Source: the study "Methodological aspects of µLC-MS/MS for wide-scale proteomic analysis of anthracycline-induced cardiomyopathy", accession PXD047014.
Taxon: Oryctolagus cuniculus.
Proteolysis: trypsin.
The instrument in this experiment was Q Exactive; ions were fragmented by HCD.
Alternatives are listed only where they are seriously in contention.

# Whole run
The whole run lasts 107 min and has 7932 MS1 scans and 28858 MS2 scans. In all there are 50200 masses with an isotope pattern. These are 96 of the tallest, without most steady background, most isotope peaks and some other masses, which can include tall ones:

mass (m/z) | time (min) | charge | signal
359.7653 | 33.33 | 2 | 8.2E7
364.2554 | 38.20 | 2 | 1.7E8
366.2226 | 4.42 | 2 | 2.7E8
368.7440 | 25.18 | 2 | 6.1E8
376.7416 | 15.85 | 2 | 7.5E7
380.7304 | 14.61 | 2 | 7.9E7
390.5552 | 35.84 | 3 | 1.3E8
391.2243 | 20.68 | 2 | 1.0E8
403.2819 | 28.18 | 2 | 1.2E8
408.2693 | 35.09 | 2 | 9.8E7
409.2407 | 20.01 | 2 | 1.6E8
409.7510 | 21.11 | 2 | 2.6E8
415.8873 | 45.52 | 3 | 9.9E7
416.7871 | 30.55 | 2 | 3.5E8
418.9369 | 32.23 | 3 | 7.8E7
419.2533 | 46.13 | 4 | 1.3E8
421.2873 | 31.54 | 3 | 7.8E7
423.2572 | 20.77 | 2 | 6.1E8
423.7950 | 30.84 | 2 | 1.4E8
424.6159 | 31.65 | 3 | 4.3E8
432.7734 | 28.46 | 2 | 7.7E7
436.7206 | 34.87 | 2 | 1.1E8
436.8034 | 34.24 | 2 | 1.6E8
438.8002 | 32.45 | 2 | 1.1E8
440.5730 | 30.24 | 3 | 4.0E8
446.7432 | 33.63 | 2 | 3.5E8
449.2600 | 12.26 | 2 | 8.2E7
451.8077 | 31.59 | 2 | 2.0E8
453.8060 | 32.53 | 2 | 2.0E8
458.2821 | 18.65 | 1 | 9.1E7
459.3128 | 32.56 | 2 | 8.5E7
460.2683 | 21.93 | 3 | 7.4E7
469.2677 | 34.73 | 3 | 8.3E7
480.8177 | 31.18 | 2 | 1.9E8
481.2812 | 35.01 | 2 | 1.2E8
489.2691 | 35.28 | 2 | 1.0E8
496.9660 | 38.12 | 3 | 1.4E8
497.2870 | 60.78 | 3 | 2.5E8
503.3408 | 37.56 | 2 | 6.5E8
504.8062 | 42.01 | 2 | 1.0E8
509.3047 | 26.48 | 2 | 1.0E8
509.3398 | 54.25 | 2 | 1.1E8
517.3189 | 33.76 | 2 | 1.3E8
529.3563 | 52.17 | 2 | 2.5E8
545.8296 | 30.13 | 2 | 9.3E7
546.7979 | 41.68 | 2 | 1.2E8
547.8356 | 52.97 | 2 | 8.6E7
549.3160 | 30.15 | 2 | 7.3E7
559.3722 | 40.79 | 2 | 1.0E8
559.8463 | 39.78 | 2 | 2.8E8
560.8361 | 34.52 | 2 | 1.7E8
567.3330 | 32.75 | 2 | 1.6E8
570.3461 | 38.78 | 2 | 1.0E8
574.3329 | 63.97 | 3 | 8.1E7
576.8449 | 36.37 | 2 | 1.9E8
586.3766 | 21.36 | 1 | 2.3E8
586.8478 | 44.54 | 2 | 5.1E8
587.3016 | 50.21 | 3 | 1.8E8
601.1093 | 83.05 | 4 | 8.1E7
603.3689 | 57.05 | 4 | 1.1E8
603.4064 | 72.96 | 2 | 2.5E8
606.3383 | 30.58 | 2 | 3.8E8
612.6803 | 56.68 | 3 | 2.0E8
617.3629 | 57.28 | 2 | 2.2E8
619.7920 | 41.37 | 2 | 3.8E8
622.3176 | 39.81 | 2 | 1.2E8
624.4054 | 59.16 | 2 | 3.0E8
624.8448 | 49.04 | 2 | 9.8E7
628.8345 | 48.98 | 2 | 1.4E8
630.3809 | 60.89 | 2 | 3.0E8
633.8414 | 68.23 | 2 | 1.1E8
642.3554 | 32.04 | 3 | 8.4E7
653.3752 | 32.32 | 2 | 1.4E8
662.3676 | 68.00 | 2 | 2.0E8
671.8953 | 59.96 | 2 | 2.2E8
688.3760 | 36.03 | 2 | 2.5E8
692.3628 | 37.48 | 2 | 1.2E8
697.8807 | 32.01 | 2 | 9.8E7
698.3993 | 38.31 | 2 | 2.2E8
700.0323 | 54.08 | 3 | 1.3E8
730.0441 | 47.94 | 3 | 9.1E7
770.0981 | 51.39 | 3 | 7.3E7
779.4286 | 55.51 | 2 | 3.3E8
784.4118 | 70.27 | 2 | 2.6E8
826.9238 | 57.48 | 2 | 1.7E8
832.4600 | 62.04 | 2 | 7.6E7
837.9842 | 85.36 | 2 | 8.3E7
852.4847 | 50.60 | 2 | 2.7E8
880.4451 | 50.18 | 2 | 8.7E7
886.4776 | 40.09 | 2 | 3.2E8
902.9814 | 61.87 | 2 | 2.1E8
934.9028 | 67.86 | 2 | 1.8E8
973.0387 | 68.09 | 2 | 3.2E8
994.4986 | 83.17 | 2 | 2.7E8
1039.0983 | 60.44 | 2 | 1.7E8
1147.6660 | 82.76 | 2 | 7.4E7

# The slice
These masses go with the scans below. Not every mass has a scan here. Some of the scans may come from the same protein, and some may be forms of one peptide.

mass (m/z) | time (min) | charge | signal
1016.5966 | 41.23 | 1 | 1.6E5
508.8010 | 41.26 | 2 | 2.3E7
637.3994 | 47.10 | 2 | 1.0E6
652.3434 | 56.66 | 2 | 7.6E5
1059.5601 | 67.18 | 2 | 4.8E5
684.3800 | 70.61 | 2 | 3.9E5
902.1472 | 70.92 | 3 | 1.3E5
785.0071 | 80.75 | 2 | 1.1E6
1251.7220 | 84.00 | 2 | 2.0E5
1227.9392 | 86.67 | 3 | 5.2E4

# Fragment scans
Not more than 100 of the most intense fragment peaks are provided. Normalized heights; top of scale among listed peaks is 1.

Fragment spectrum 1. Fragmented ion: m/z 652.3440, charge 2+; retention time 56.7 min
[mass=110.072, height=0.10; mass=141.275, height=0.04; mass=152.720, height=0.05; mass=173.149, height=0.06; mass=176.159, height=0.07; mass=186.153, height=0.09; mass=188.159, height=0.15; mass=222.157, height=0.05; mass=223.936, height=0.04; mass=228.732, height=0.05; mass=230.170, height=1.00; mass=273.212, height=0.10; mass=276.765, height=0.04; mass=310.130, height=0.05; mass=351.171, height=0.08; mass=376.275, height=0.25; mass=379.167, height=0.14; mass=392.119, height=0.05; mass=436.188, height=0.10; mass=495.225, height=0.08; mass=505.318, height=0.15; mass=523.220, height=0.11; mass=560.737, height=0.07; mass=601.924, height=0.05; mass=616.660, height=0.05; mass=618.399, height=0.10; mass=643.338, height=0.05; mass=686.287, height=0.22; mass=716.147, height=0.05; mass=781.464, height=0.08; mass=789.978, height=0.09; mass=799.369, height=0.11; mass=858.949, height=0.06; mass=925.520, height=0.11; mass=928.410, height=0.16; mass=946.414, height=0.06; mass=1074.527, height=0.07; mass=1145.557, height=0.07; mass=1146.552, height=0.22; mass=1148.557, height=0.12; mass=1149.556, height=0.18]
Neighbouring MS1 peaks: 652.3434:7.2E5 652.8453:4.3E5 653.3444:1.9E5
Annotated peaks: whole tag at 230.170, a(1)+ at 351.171, y(1)+ at 376.275, b(1)+ at 379.167, b(2)+ at 436.188, a(3)+ at 495.225, y(2)+ at 505.318, b(3)+ at 523.220, y(3)+ at 618.399, precursor-H2O++ at 643.338, b(4)+ at 686.287, y(4)+ at 781.464, b(5)+ at 799.369, y(6)+ at 925.520, b(6)+ at 928.410
Likeliest peptide: (tmt)-C(mmts)GSYLEK(tmt)
Reliability: firm, 99%
Source protein: Dysferlin (DYSF, G1U436)

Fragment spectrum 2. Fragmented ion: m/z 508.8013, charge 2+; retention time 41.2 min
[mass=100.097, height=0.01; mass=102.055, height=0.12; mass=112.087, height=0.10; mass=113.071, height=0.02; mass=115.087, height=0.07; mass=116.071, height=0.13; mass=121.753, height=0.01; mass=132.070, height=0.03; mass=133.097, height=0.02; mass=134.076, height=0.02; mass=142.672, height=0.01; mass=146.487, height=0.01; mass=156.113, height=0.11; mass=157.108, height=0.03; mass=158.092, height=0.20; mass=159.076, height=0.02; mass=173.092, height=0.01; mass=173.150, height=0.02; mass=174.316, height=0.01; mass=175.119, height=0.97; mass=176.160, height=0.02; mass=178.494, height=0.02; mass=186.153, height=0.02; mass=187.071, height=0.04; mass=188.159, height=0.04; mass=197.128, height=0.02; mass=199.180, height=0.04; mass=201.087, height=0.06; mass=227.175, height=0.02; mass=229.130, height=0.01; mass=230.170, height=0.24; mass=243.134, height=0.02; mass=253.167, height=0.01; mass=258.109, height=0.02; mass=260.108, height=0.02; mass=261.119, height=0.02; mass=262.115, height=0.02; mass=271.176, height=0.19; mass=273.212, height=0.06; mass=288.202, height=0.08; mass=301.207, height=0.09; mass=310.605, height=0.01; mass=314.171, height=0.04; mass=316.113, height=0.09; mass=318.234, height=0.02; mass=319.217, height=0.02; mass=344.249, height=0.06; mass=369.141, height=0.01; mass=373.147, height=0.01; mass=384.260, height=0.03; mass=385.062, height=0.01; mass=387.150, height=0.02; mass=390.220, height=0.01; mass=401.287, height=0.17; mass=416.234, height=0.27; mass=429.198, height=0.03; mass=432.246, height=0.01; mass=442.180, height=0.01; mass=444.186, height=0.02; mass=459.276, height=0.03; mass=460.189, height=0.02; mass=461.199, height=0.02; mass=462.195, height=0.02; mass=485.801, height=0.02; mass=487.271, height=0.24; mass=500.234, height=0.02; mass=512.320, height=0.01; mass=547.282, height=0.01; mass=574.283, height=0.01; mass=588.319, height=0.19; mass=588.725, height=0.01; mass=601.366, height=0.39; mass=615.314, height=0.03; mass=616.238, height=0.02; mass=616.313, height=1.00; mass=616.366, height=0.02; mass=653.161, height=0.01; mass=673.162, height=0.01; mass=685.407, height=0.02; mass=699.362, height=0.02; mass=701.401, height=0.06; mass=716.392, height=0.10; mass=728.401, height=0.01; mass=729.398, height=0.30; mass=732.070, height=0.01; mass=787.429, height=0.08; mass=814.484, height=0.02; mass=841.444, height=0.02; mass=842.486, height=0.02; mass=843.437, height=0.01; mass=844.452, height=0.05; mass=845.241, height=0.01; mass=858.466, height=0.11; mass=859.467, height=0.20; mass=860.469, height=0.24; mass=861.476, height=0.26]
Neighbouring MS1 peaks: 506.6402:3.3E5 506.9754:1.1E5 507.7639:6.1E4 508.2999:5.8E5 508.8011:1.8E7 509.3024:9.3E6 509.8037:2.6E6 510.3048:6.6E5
Annotated peaks: imm(E) at 102.055, imm(R-NH3) at 112.087, y(1)-H2O+ at 157.108, y(1)-NH3+ at 158.092, internal DA-CO at 159.076, internal AE-CO at 173.092, y(1)+ at 175.119, internal DA at 187.071, internal IL-CO at 199.180, internal AE at 201.087, internal IL at 227.175, whole tag at 230.170, internal EI at 243.134, y(2)-NH3+ at 271.176, a(1)+ at 273.212, y(2)+ at 288.202, b(1)+ at 301.207, internal AEI at 314.171, internal DAE at 316.113, y(3)-NH3+ at 384.260, y(3)+ at 401.287, b(2)+ at 416.234, internal DAEI at 429.198, a(3)+ at 459.276, b(3)+ at 487.271, y(4)-H2O+ at 512.320, a(4)+ at 588.319, y(5)+ at 601.366, b(4)+ at 616.313, y(6)-NH3+ at 699.362, a(5)+ at 701.401, y(6)+ at 716.392, b(5)+ at 729.398, a(6)+ at 814.484, b(6)+ at 842.486
Likeliest peptide: (tmt)-ADAEILR
Reliability: good, 95%
Source protein: Annexin (ANXA5, G1TED6)

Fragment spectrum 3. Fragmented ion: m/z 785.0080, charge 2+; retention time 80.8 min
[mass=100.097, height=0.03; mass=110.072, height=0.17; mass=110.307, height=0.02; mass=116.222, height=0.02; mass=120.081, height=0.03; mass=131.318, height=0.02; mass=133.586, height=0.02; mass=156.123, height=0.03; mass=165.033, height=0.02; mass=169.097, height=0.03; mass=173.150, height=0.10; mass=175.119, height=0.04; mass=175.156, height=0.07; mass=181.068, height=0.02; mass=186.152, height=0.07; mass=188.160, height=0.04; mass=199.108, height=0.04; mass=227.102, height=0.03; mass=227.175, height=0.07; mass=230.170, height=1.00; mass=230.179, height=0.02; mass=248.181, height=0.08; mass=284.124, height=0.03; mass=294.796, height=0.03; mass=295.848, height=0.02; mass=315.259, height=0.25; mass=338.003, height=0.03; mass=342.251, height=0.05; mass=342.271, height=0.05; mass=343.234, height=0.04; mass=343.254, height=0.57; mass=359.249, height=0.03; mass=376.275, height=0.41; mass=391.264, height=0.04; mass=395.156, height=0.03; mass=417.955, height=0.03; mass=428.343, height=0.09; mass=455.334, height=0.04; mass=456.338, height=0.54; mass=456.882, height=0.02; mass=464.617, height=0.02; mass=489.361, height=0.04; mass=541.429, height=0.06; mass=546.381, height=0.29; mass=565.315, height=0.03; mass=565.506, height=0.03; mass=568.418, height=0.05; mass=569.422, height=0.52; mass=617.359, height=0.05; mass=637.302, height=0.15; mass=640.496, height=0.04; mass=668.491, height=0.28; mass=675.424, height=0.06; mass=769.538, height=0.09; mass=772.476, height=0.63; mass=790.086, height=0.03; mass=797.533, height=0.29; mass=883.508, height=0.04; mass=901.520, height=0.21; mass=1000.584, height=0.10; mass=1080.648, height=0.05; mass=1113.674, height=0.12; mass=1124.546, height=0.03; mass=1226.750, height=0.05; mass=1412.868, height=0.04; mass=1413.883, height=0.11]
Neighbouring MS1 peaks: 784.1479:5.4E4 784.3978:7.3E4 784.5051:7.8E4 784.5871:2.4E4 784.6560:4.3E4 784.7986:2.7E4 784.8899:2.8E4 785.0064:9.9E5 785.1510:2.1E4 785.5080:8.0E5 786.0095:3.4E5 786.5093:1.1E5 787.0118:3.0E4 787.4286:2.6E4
Annotated peaks: internal EP-CO at 199.108, internal EP at 227.102, internal LL at 227.175, whole tag at 230.170, internal PEG at 284.124, a(1)+ at 315.259, b(1)+ at 343.254, y(1)-NH3+ at 359.249, y(1)+ at 376.275, a(2)+ at 428.343, b(2)+ at 456.338, y(2)+ at 489.361, a(3)+ at 541.429, y(3)+ at 546.381, b(3)+ at 569.422, a(4)+ at 640.496, b(4)+ at 668.491, y(4)+ at 675.424, a(5)+ at 769.538, y(5)+ at 772.476, b(5)+ at 797.533, y(6)-H2O+ at 883.508, y(6)+ at 901.520, y(7)+ at 1000.584, b(8)+ at 1080.648, y(8)+ at 1113.674, y(9)+ at 1226.750
Likeliest peptide: (tmt)-LLLVEPEGIK(tmt)
Reliability: firm, 99%
Source protein: Alpha-2-macroglobulin (A0A5F9CT93)

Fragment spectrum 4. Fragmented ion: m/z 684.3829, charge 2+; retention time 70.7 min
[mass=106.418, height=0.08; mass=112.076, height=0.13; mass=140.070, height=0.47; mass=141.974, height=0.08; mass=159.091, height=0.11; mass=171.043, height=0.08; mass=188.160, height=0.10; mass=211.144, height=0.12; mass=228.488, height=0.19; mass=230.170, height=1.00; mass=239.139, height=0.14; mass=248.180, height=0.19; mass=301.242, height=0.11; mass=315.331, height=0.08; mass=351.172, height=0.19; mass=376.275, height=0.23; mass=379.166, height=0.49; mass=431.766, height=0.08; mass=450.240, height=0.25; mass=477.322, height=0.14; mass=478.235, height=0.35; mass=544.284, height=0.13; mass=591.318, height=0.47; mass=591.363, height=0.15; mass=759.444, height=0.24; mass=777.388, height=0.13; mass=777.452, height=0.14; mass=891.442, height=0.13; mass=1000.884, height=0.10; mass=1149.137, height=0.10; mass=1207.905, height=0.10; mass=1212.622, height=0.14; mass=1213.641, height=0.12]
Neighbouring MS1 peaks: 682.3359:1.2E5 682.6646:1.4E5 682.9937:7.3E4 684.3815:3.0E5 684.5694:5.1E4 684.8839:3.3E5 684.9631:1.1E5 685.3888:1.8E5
Annotated peaks: imm(W) at 159.091, whole tag at 230.170, a(1)+ at 351.172, y(1)+ at 376.275, b(1)+ at 379.166, a(2)+ at 450.240, y(2)+ at 477.322, b(2)+ at 478.235, b(3)+ at 591.318, y(3)+ at 591.363, b(5)+ at 891.442
Likeliest peptide: (tmt)-C(mmts)VIWNTK(tmt)
Reliability: firm, 99%
Source protein: Dysferlin (DYSF, G1U436)

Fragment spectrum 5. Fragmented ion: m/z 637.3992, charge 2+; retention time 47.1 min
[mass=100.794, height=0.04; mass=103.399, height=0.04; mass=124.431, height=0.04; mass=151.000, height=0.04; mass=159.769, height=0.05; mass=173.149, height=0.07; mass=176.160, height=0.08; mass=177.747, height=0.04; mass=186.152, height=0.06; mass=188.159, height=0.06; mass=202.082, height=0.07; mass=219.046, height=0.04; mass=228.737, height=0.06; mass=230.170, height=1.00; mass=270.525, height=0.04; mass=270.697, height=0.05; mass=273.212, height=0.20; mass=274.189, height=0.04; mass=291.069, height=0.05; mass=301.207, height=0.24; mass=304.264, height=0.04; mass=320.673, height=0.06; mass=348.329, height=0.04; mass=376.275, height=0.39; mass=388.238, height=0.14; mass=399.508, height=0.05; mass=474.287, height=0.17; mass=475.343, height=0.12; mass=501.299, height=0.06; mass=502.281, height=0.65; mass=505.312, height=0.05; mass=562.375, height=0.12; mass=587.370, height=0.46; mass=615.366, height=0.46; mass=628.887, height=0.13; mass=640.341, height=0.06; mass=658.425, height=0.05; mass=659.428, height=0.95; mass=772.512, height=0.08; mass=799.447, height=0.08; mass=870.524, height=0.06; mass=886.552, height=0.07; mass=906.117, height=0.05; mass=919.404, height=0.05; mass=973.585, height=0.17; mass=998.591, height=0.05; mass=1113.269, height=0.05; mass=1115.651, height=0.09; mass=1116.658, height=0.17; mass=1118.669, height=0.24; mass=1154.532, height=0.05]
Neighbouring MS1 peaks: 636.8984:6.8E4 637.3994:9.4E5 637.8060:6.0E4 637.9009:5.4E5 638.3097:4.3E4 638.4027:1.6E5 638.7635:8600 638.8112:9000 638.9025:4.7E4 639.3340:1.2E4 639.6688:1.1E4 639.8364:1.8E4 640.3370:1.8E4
Annotated peaks: internal SN at 202.082, whole tag at 230.170, a(1)+ at 273.212, b(1)+ at 301.207, y(1)+ at 376.275, b(2)+ at 388.238, a(3)+ at 474.287, y(2)+ at 475.343, b(3)+ at 502.281, y(3)+ at 562.375, a(4)+ at 587.370, b(4)+ at 615.366, precursor-NH3++ at 628.887, y(4)+ at 659.428, y(5)+ at 772.512, b(6)+ at 799.447, y(6)+ at 886.552, y(7)+ at 973.585
Likeliest peptide: (tmt)-ASNLPSVK(tmt)
Reliability: firm, 99%
Source protein: Dysferlin (DYSF, G1U436)

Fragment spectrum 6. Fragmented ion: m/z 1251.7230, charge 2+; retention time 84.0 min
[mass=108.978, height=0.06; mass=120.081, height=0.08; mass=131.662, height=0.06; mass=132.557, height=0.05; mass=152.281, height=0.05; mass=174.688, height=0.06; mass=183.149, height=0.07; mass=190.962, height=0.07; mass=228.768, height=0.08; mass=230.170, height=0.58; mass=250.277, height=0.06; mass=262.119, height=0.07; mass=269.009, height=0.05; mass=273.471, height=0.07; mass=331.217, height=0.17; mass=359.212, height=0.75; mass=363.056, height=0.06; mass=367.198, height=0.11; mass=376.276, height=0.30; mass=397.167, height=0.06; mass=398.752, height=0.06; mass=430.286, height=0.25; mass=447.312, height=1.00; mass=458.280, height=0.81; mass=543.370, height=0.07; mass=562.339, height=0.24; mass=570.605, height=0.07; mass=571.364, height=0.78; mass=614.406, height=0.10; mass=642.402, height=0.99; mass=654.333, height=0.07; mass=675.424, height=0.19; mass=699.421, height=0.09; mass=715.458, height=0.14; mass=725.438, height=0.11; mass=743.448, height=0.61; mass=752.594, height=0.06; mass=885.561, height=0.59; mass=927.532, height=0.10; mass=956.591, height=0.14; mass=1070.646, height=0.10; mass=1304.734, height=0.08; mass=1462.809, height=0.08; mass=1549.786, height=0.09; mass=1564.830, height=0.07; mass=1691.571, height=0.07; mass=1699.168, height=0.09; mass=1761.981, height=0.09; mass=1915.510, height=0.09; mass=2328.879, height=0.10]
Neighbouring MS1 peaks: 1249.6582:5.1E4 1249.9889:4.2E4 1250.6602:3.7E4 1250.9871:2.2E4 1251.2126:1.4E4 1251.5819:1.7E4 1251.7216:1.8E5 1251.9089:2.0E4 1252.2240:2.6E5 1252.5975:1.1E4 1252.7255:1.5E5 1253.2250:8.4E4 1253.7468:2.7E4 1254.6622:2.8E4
Annotated peaks: imm(F) at 120.081, whole tag at 230.170, internal FN at 262.119, a(1)+ at 331.217, b(1)+ at 359.212, y(1)+ at 376.276, a(2)+ at 430.286, y(2)+ at 447.312, b(2)+ at 458.280, a(3)+ at 543.370, y(3)+ at 562.339, b(3)+ at 571.364, a(4)+ at 614.406, b(4)+ at 642.402, y(4)+ at 675.424, a(5)+ at 715.458, b(5)-H2O+ at 725.438, b(5)+ at 743.448, y(6)+ at 885.561, b(7)+ at 927.532, y(7)+ at 956.591, y(8)+ at 1070.646, y(10)+ at 1304.734, y(12)+ at 1462.809
Likeliest peptide: (tmt)-EVLATPSLSASFNAPLLDAK(tmt)
Reliability: good, 90%
Source protein: Dysferlin (DYSF, G1U436)

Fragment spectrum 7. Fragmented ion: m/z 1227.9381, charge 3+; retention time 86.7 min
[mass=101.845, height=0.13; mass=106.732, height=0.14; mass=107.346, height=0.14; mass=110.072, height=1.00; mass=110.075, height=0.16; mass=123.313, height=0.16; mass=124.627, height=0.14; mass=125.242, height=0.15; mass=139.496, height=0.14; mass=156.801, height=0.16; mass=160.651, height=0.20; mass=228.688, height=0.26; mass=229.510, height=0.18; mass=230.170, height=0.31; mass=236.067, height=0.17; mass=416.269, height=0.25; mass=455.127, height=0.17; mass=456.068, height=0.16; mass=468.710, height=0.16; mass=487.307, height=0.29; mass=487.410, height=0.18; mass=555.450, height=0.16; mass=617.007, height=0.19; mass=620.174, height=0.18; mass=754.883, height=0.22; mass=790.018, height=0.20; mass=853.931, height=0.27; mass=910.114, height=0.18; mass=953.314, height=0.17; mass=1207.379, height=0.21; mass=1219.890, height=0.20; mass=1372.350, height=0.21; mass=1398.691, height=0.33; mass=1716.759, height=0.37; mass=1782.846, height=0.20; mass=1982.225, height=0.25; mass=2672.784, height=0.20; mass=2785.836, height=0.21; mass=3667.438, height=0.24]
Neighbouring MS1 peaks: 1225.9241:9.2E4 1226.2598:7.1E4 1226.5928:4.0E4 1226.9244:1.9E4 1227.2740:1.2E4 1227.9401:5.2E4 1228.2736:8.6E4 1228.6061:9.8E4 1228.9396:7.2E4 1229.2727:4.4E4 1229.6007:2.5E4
Annotated peaks: imm(H) at 110.072, whole tag at 230.170, b(2)+ at 416.269, b(3)+ at 487.307, b(12)+ at 1398.691, y(15)+ at 1716.759
Likeliest peptide: (tmt)-VSAPGGEIEVDDHLGFLPTFGPC(mmts)YVNLYGSPR
Reliability: tentative, 60%
Alternatives: something else (tentative, 40%)
Source protein: Dysferlin (DYSF, G1U436), if the peptide is right

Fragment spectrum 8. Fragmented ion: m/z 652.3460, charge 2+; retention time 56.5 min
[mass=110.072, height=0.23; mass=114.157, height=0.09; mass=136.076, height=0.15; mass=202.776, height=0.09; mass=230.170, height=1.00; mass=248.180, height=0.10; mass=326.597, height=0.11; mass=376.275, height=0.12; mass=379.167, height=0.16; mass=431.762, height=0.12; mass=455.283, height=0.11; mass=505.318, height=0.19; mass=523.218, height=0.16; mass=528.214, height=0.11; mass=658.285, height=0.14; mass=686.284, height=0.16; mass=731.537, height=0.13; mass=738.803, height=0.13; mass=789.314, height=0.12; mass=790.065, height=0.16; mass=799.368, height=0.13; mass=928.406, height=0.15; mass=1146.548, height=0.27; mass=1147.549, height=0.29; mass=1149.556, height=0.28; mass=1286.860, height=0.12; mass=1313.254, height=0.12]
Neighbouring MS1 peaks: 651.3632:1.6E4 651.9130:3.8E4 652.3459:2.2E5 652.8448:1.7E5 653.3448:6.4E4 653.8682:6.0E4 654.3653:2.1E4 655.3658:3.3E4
The same precursor as scan 1 and at about the same time. Shared peaks include that scan's b(1)+, b(3)+, b(4)+, b(5)+, b(6)+, y(1)+ and y(2)+.
Annotated peaks: imm(Y) at 136.076, whole tag at 230.170, y(1)+ at 376.275, b(1)+ at 379.167, y(2)+ at 505.318, b(3)+ at 523.218, a(4)+ at 658.285, b(4)+ at 686.284, b(5)+ at 799.368, b(6)+ at 928.406
Likeliest peptide: (tmt)-C(mmts)GSYLEK(tmt)
Reliability: firm, 98%
Source protein: Dysferlin (DYSF, G1U436)

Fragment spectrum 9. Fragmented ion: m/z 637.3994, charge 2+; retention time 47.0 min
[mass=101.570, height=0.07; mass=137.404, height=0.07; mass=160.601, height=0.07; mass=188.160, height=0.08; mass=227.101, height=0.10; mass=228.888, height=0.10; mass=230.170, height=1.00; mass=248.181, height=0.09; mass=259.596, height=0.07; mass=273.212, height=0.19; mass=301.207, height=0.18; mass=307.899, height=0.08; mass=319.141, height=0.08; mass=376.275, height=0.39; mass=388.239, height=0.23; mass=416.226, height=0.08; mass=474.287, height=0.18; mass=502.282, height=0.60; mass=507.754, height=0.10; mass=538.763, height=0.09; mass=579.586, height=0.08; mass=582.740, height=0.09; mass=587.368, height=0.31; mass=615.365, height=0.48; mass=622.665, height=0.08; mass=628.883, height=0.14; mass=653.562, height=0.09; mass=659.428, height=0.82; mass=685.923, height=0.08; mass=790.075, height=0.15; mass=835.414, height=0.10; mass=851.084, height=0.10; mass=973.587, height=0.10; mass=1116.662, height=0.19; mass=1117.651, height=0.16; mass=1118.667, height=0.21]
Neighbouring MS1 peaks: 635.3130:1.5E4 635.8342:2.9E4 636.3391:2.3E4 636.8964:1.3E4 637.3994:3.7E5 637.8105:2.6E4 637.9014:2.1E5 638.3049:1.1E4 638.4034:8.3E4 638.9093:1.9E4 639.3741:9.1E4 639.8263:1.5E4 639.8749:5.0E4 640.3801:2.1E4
Same precursor as scan 5 and at about the same time. The peaks in common include that scan's b(1)+, b(2)+, b(3)+, b(4)+, y(1)+, y(4)+ and y(7)+.
Annotated peaks: whole tag at 230.170, a(1)+ at 273.212, b(1)+ at 301.207, y(1)+ at 376.275, b(2)+ at 388.239, a(3)+ at 474.287, b(3)+ at 502.282, a(4)+ at 587.368, b(4)+ at 615.365, precursor-NH3++ at 628.883, y(4)+ at 659.428, y(7)+ at 973.587
Likeliest peptide: (tmt)-ASNLPSVK(tmt)
Reliability: good, 95%
Source protein: Dysferlin (DYSF, G1U436)

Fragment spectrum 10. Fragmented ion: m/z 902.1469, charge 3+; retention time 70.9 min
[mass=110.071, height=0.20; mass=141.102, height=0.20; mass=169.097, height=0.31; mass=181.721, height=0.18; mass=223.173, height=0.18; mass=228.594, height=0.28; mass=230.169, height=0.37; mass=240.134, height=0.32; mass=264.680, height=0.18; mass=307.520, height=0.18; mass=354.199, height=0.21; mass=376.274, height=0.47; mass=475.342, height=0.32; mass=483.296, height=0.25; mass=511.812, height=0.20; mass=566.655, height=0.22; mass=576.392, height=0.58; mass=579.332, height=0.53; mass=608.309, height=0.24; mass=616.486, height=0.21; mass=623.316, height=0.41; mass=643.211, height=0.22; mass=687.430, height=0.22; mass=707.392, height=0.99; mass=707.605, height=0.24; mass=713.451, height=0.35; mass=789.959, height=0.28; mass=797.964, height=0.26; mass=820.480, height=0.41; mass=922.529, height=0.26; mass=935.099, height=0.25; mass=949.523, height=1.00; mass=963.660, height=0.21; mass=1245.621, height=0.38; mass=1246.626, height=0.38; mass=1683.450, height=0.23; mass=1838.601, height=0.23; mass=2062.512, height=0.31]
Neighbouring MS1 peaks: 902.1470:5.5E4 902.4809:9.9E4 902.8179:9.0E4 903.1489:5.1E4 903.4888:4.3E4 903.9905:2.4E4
Annotated peaks: imm(H) at 110.071, internal PA-CO at 141.102, internal PA at 169.097, whole tag at 230.169, internal PAA at 240.134, y(1)+ at 376.274, y(2)+ at 475.342, y(3)+ at 576.392, b(3)+ at 579.332, y(9)++ at 623.316, b(4)+ at 707.392, y(4)+ at 713.451, b(5)+ at 820.480, b(6)+ at 949.523, y(9)+ at 1245.621, y(9)+ M+1 at 1246.626
Likeliest peptide: (tmt)-SYVQLEPAAGTLPC(mmts)GQTHTVK(tmt)
Reliability: good, 90%
Source protein: a variant or close relative of Alpha-2-macroglobulin (A0A5F9CT93)

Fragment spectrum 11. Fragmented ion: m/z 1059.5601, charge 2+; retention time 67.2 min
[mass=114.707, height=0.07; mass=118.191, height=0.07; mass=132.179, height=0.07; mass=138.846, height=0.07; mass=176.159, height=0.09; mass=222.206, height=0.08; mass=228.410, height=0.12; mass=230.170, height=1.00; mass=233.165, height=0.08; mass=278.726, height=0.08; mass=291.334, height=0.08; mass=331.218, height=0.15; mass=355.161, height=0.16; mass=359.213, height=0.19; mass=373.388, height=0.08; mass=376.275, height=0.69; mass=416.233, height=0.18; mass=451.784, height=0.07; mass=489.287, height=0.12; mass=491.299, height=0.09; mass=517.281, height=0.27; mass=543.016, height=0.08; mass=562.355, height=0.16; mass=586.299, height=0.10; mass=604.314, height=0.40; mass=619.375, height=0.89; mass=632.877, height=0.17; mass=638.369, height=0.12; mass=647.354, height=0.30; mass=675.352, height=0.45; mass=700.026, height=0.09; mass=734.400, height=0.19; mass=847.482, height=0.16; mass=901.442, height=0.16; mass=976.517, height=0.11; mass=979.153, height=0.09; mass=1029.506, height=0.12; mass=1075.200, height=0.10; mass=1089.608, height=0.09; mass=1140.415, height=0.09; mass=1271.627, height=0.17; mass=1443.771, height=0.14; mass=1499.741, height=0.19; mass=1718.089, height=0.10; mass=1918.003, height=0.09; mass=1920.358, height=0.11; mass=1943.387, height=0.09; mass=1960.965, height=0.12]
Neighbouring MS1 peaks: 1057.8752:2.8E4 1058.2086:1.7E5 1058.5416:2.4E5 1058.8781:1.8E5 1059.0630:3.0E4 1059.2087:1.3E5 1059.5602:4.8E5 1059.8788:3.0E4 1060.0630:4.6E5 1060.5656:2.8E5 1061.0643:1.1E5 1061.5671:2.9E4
Annotated peaks: whole tag at 230.170, a(1)+ at 331.218, internal PEQ at 355.161, b(1)+ at 359.213, y(1)+ at 376.275, b(2)+ at 416.233, a(3)+ at 489.287, b(3)+ at 517.281, y(2)+ at 562.355, b(4)-H2O+ at 586.299, b(4)+ at 604.314, y(3)+ at 619.375, a(5)+ at 647.354, b(5)+ at 675.352, y(4)+ at 734.400, y(5)+ at 847.482, b(7)+ at 901.442, y(6)+ at 976.517, b(8)+ at 1029.506, y(7)+ at 1089.608, b(10)+ at 1271.627, y(10)+ at 1443.771, b(12)+ at 1499.741
Likeliest peptide: (tmt)-EGTSAPEQLELDGWK(tmt)
Reliability: firm, 99%
Source protein: tRNA methyltransferase 10 homolog C (TRMT10C, G1T0M2)

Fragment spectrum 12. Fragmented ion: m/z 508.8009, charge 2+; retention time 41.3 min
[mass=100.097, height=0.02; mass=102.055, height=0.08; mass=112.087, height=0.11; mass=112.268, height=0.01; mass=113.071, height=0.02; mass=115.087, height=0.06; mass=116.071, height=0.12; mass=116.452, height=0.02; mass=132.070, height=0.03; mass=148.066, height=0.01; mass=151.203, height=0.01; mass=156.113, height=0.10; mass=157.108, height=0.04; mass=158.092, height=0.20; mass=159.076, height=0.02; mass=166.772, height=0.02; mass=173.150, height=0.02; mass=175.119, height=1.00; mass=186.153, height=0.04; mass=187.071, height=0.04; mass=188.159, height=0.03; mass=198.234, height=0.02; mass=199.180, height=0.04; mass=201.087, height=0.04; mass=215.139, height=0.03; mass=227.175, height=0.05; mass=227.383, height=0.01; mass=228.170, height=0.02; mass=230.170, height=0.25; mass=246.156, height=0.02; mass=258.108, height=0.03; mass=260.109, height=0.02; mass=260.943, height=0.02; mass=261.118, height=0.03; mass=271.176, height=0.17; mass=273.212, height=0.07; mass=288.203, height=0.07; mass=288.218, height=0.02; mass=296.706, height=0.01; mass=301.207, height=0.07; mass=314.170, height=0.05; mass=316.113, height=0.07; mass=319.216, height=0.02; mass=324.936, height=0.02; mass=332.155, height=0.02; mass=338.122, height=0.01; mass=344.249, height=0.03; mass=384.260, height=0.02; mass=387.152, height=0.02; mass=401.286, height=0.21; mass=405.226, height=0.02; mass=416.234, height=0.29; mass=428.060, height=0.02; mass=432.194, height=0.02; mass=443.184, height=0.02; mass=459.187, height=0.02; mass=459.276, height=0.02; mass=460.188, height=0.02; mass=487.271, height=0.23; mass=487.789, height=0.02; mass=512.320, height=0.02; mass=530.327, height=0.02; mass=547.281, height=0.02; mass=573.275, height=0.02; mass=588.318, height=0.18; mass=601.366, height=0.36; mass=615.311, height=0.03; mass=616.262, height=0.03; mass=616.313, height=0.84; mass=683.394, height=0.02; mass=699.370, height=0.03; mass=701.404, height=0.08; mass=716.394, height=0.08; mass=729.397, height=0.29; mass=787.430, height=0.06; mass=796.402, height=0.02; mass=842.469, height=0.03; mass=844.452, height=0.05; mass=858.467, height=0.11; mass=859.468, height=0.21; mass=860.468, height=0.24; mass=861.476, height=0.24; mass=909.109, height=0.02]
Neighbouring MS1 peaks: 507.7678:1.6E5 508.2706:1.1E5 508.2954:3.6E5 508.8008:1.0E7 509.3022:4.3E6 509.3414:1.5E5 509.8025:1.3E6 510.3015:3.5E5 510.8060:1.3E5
Same precursor as scan 2 and at about the same time. Shared peaks include scan 2's b(3)+, b(4)+, b(5)+, y(1)+, y(2)+, y(3)+, y(5)+ and y(6)+.
Annotated peaks: imm(E) at 102.055, imm(R-NH3) at 112.087, y(1)-H2O+ at 157.108, y(1)-NH3+ at 158.092, internal DA-CO at 159.076, y(1)+ at 175.119, internal DA at 187.071, internal IL-CO at 199.180, internal AE at 201.087, internal IL at 227.175, whole tag at 230.170, y(2)-NH3+ at 271.176, a(1)+ at 273.212, y(2)+ at 288.203, b(1)+ at 301.207, internal AEI at 314.170, internal DAE at 316.113, y(3)-NH3+ at 384.260, y(3)+ at 401.286, b(2)+ at 416.234, a(3)+ at 459.276, b(3)+ at 487.271, y(4)-H2O+ at 512.320, y(4)+ at 530.327, a(4)+ at 588.318, y(5)+ at 601.366, b(4)+ at 616.313, y(6)-NH3+ at 699.370, a(5)+ at 701.404, y(6)+ at 716.394, b(5)+ at 729.397
Likeliest peptide: (tmt)-ADAEILR
Reliability: firm, 99%
Source protein: Annexin (ANXA5, G1TED6)

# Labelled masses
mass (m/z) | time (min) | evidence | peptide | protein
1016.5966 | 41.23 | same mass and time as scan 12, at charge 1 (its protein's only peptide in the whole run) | (tmt)-ADAEILR | ANXA5 (rests on one peptide)
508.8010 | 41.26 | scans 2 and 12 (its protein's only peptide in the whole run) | (tmt)-ADAEILR | ANXA5 (rests on one peptide)
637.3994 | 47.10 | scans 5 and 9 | (tmt)-ASNLPSVK(tmt) | DYSF
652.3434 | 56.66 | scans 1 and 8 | (tmt)-C(mmts)GSYLEK(tmt) | DYSF
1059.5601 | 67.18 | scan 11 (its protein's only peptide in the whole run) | (tmt)-EGTSAPEQLELDGWK(tmt) | TRMT10C (rests on one peptide)
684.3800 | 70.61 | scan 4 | (tmt)-C(mmts)VIWNTK(tmt) | DYSF
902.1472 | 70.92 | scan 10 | (tmt)-SYVQLEPAAGTLPC(mmts)GQTHTVK(tmt) | a variant or close relative of Alpha-2-macroglobulin (A0A5F9CT93)
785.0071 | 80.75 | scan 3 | (tmt)-LLLVEPEGIK(tmt) | Alpha-2-macroglobulin (A0A5F9CT93)
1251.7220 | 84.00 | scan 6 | (tmt)-EVLATPSLSASFNAPLLDAK(tmt) | DYSF
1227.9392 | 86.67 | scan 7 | (tmt)-VSAPGGEIEVDDHLGFLPTFGPC(mmts)YVNLYGSPR (uncertain) | DYSF, if the peptide is right

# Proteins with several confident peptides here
- Scans 1, 4, 5, 6, 8 and 9: 4 peptides of Dysferlin (DYSF, G1U436). These scans cover residues 9-16, 91-110, 1532-1538 and 1856-1862 of its 2121 residues. Scan 7 may belong here too.
- Scans 3 and 10: 2 peptides of Alpha-2-macroglobulin (A0A5F9CT93) or of its close relatives.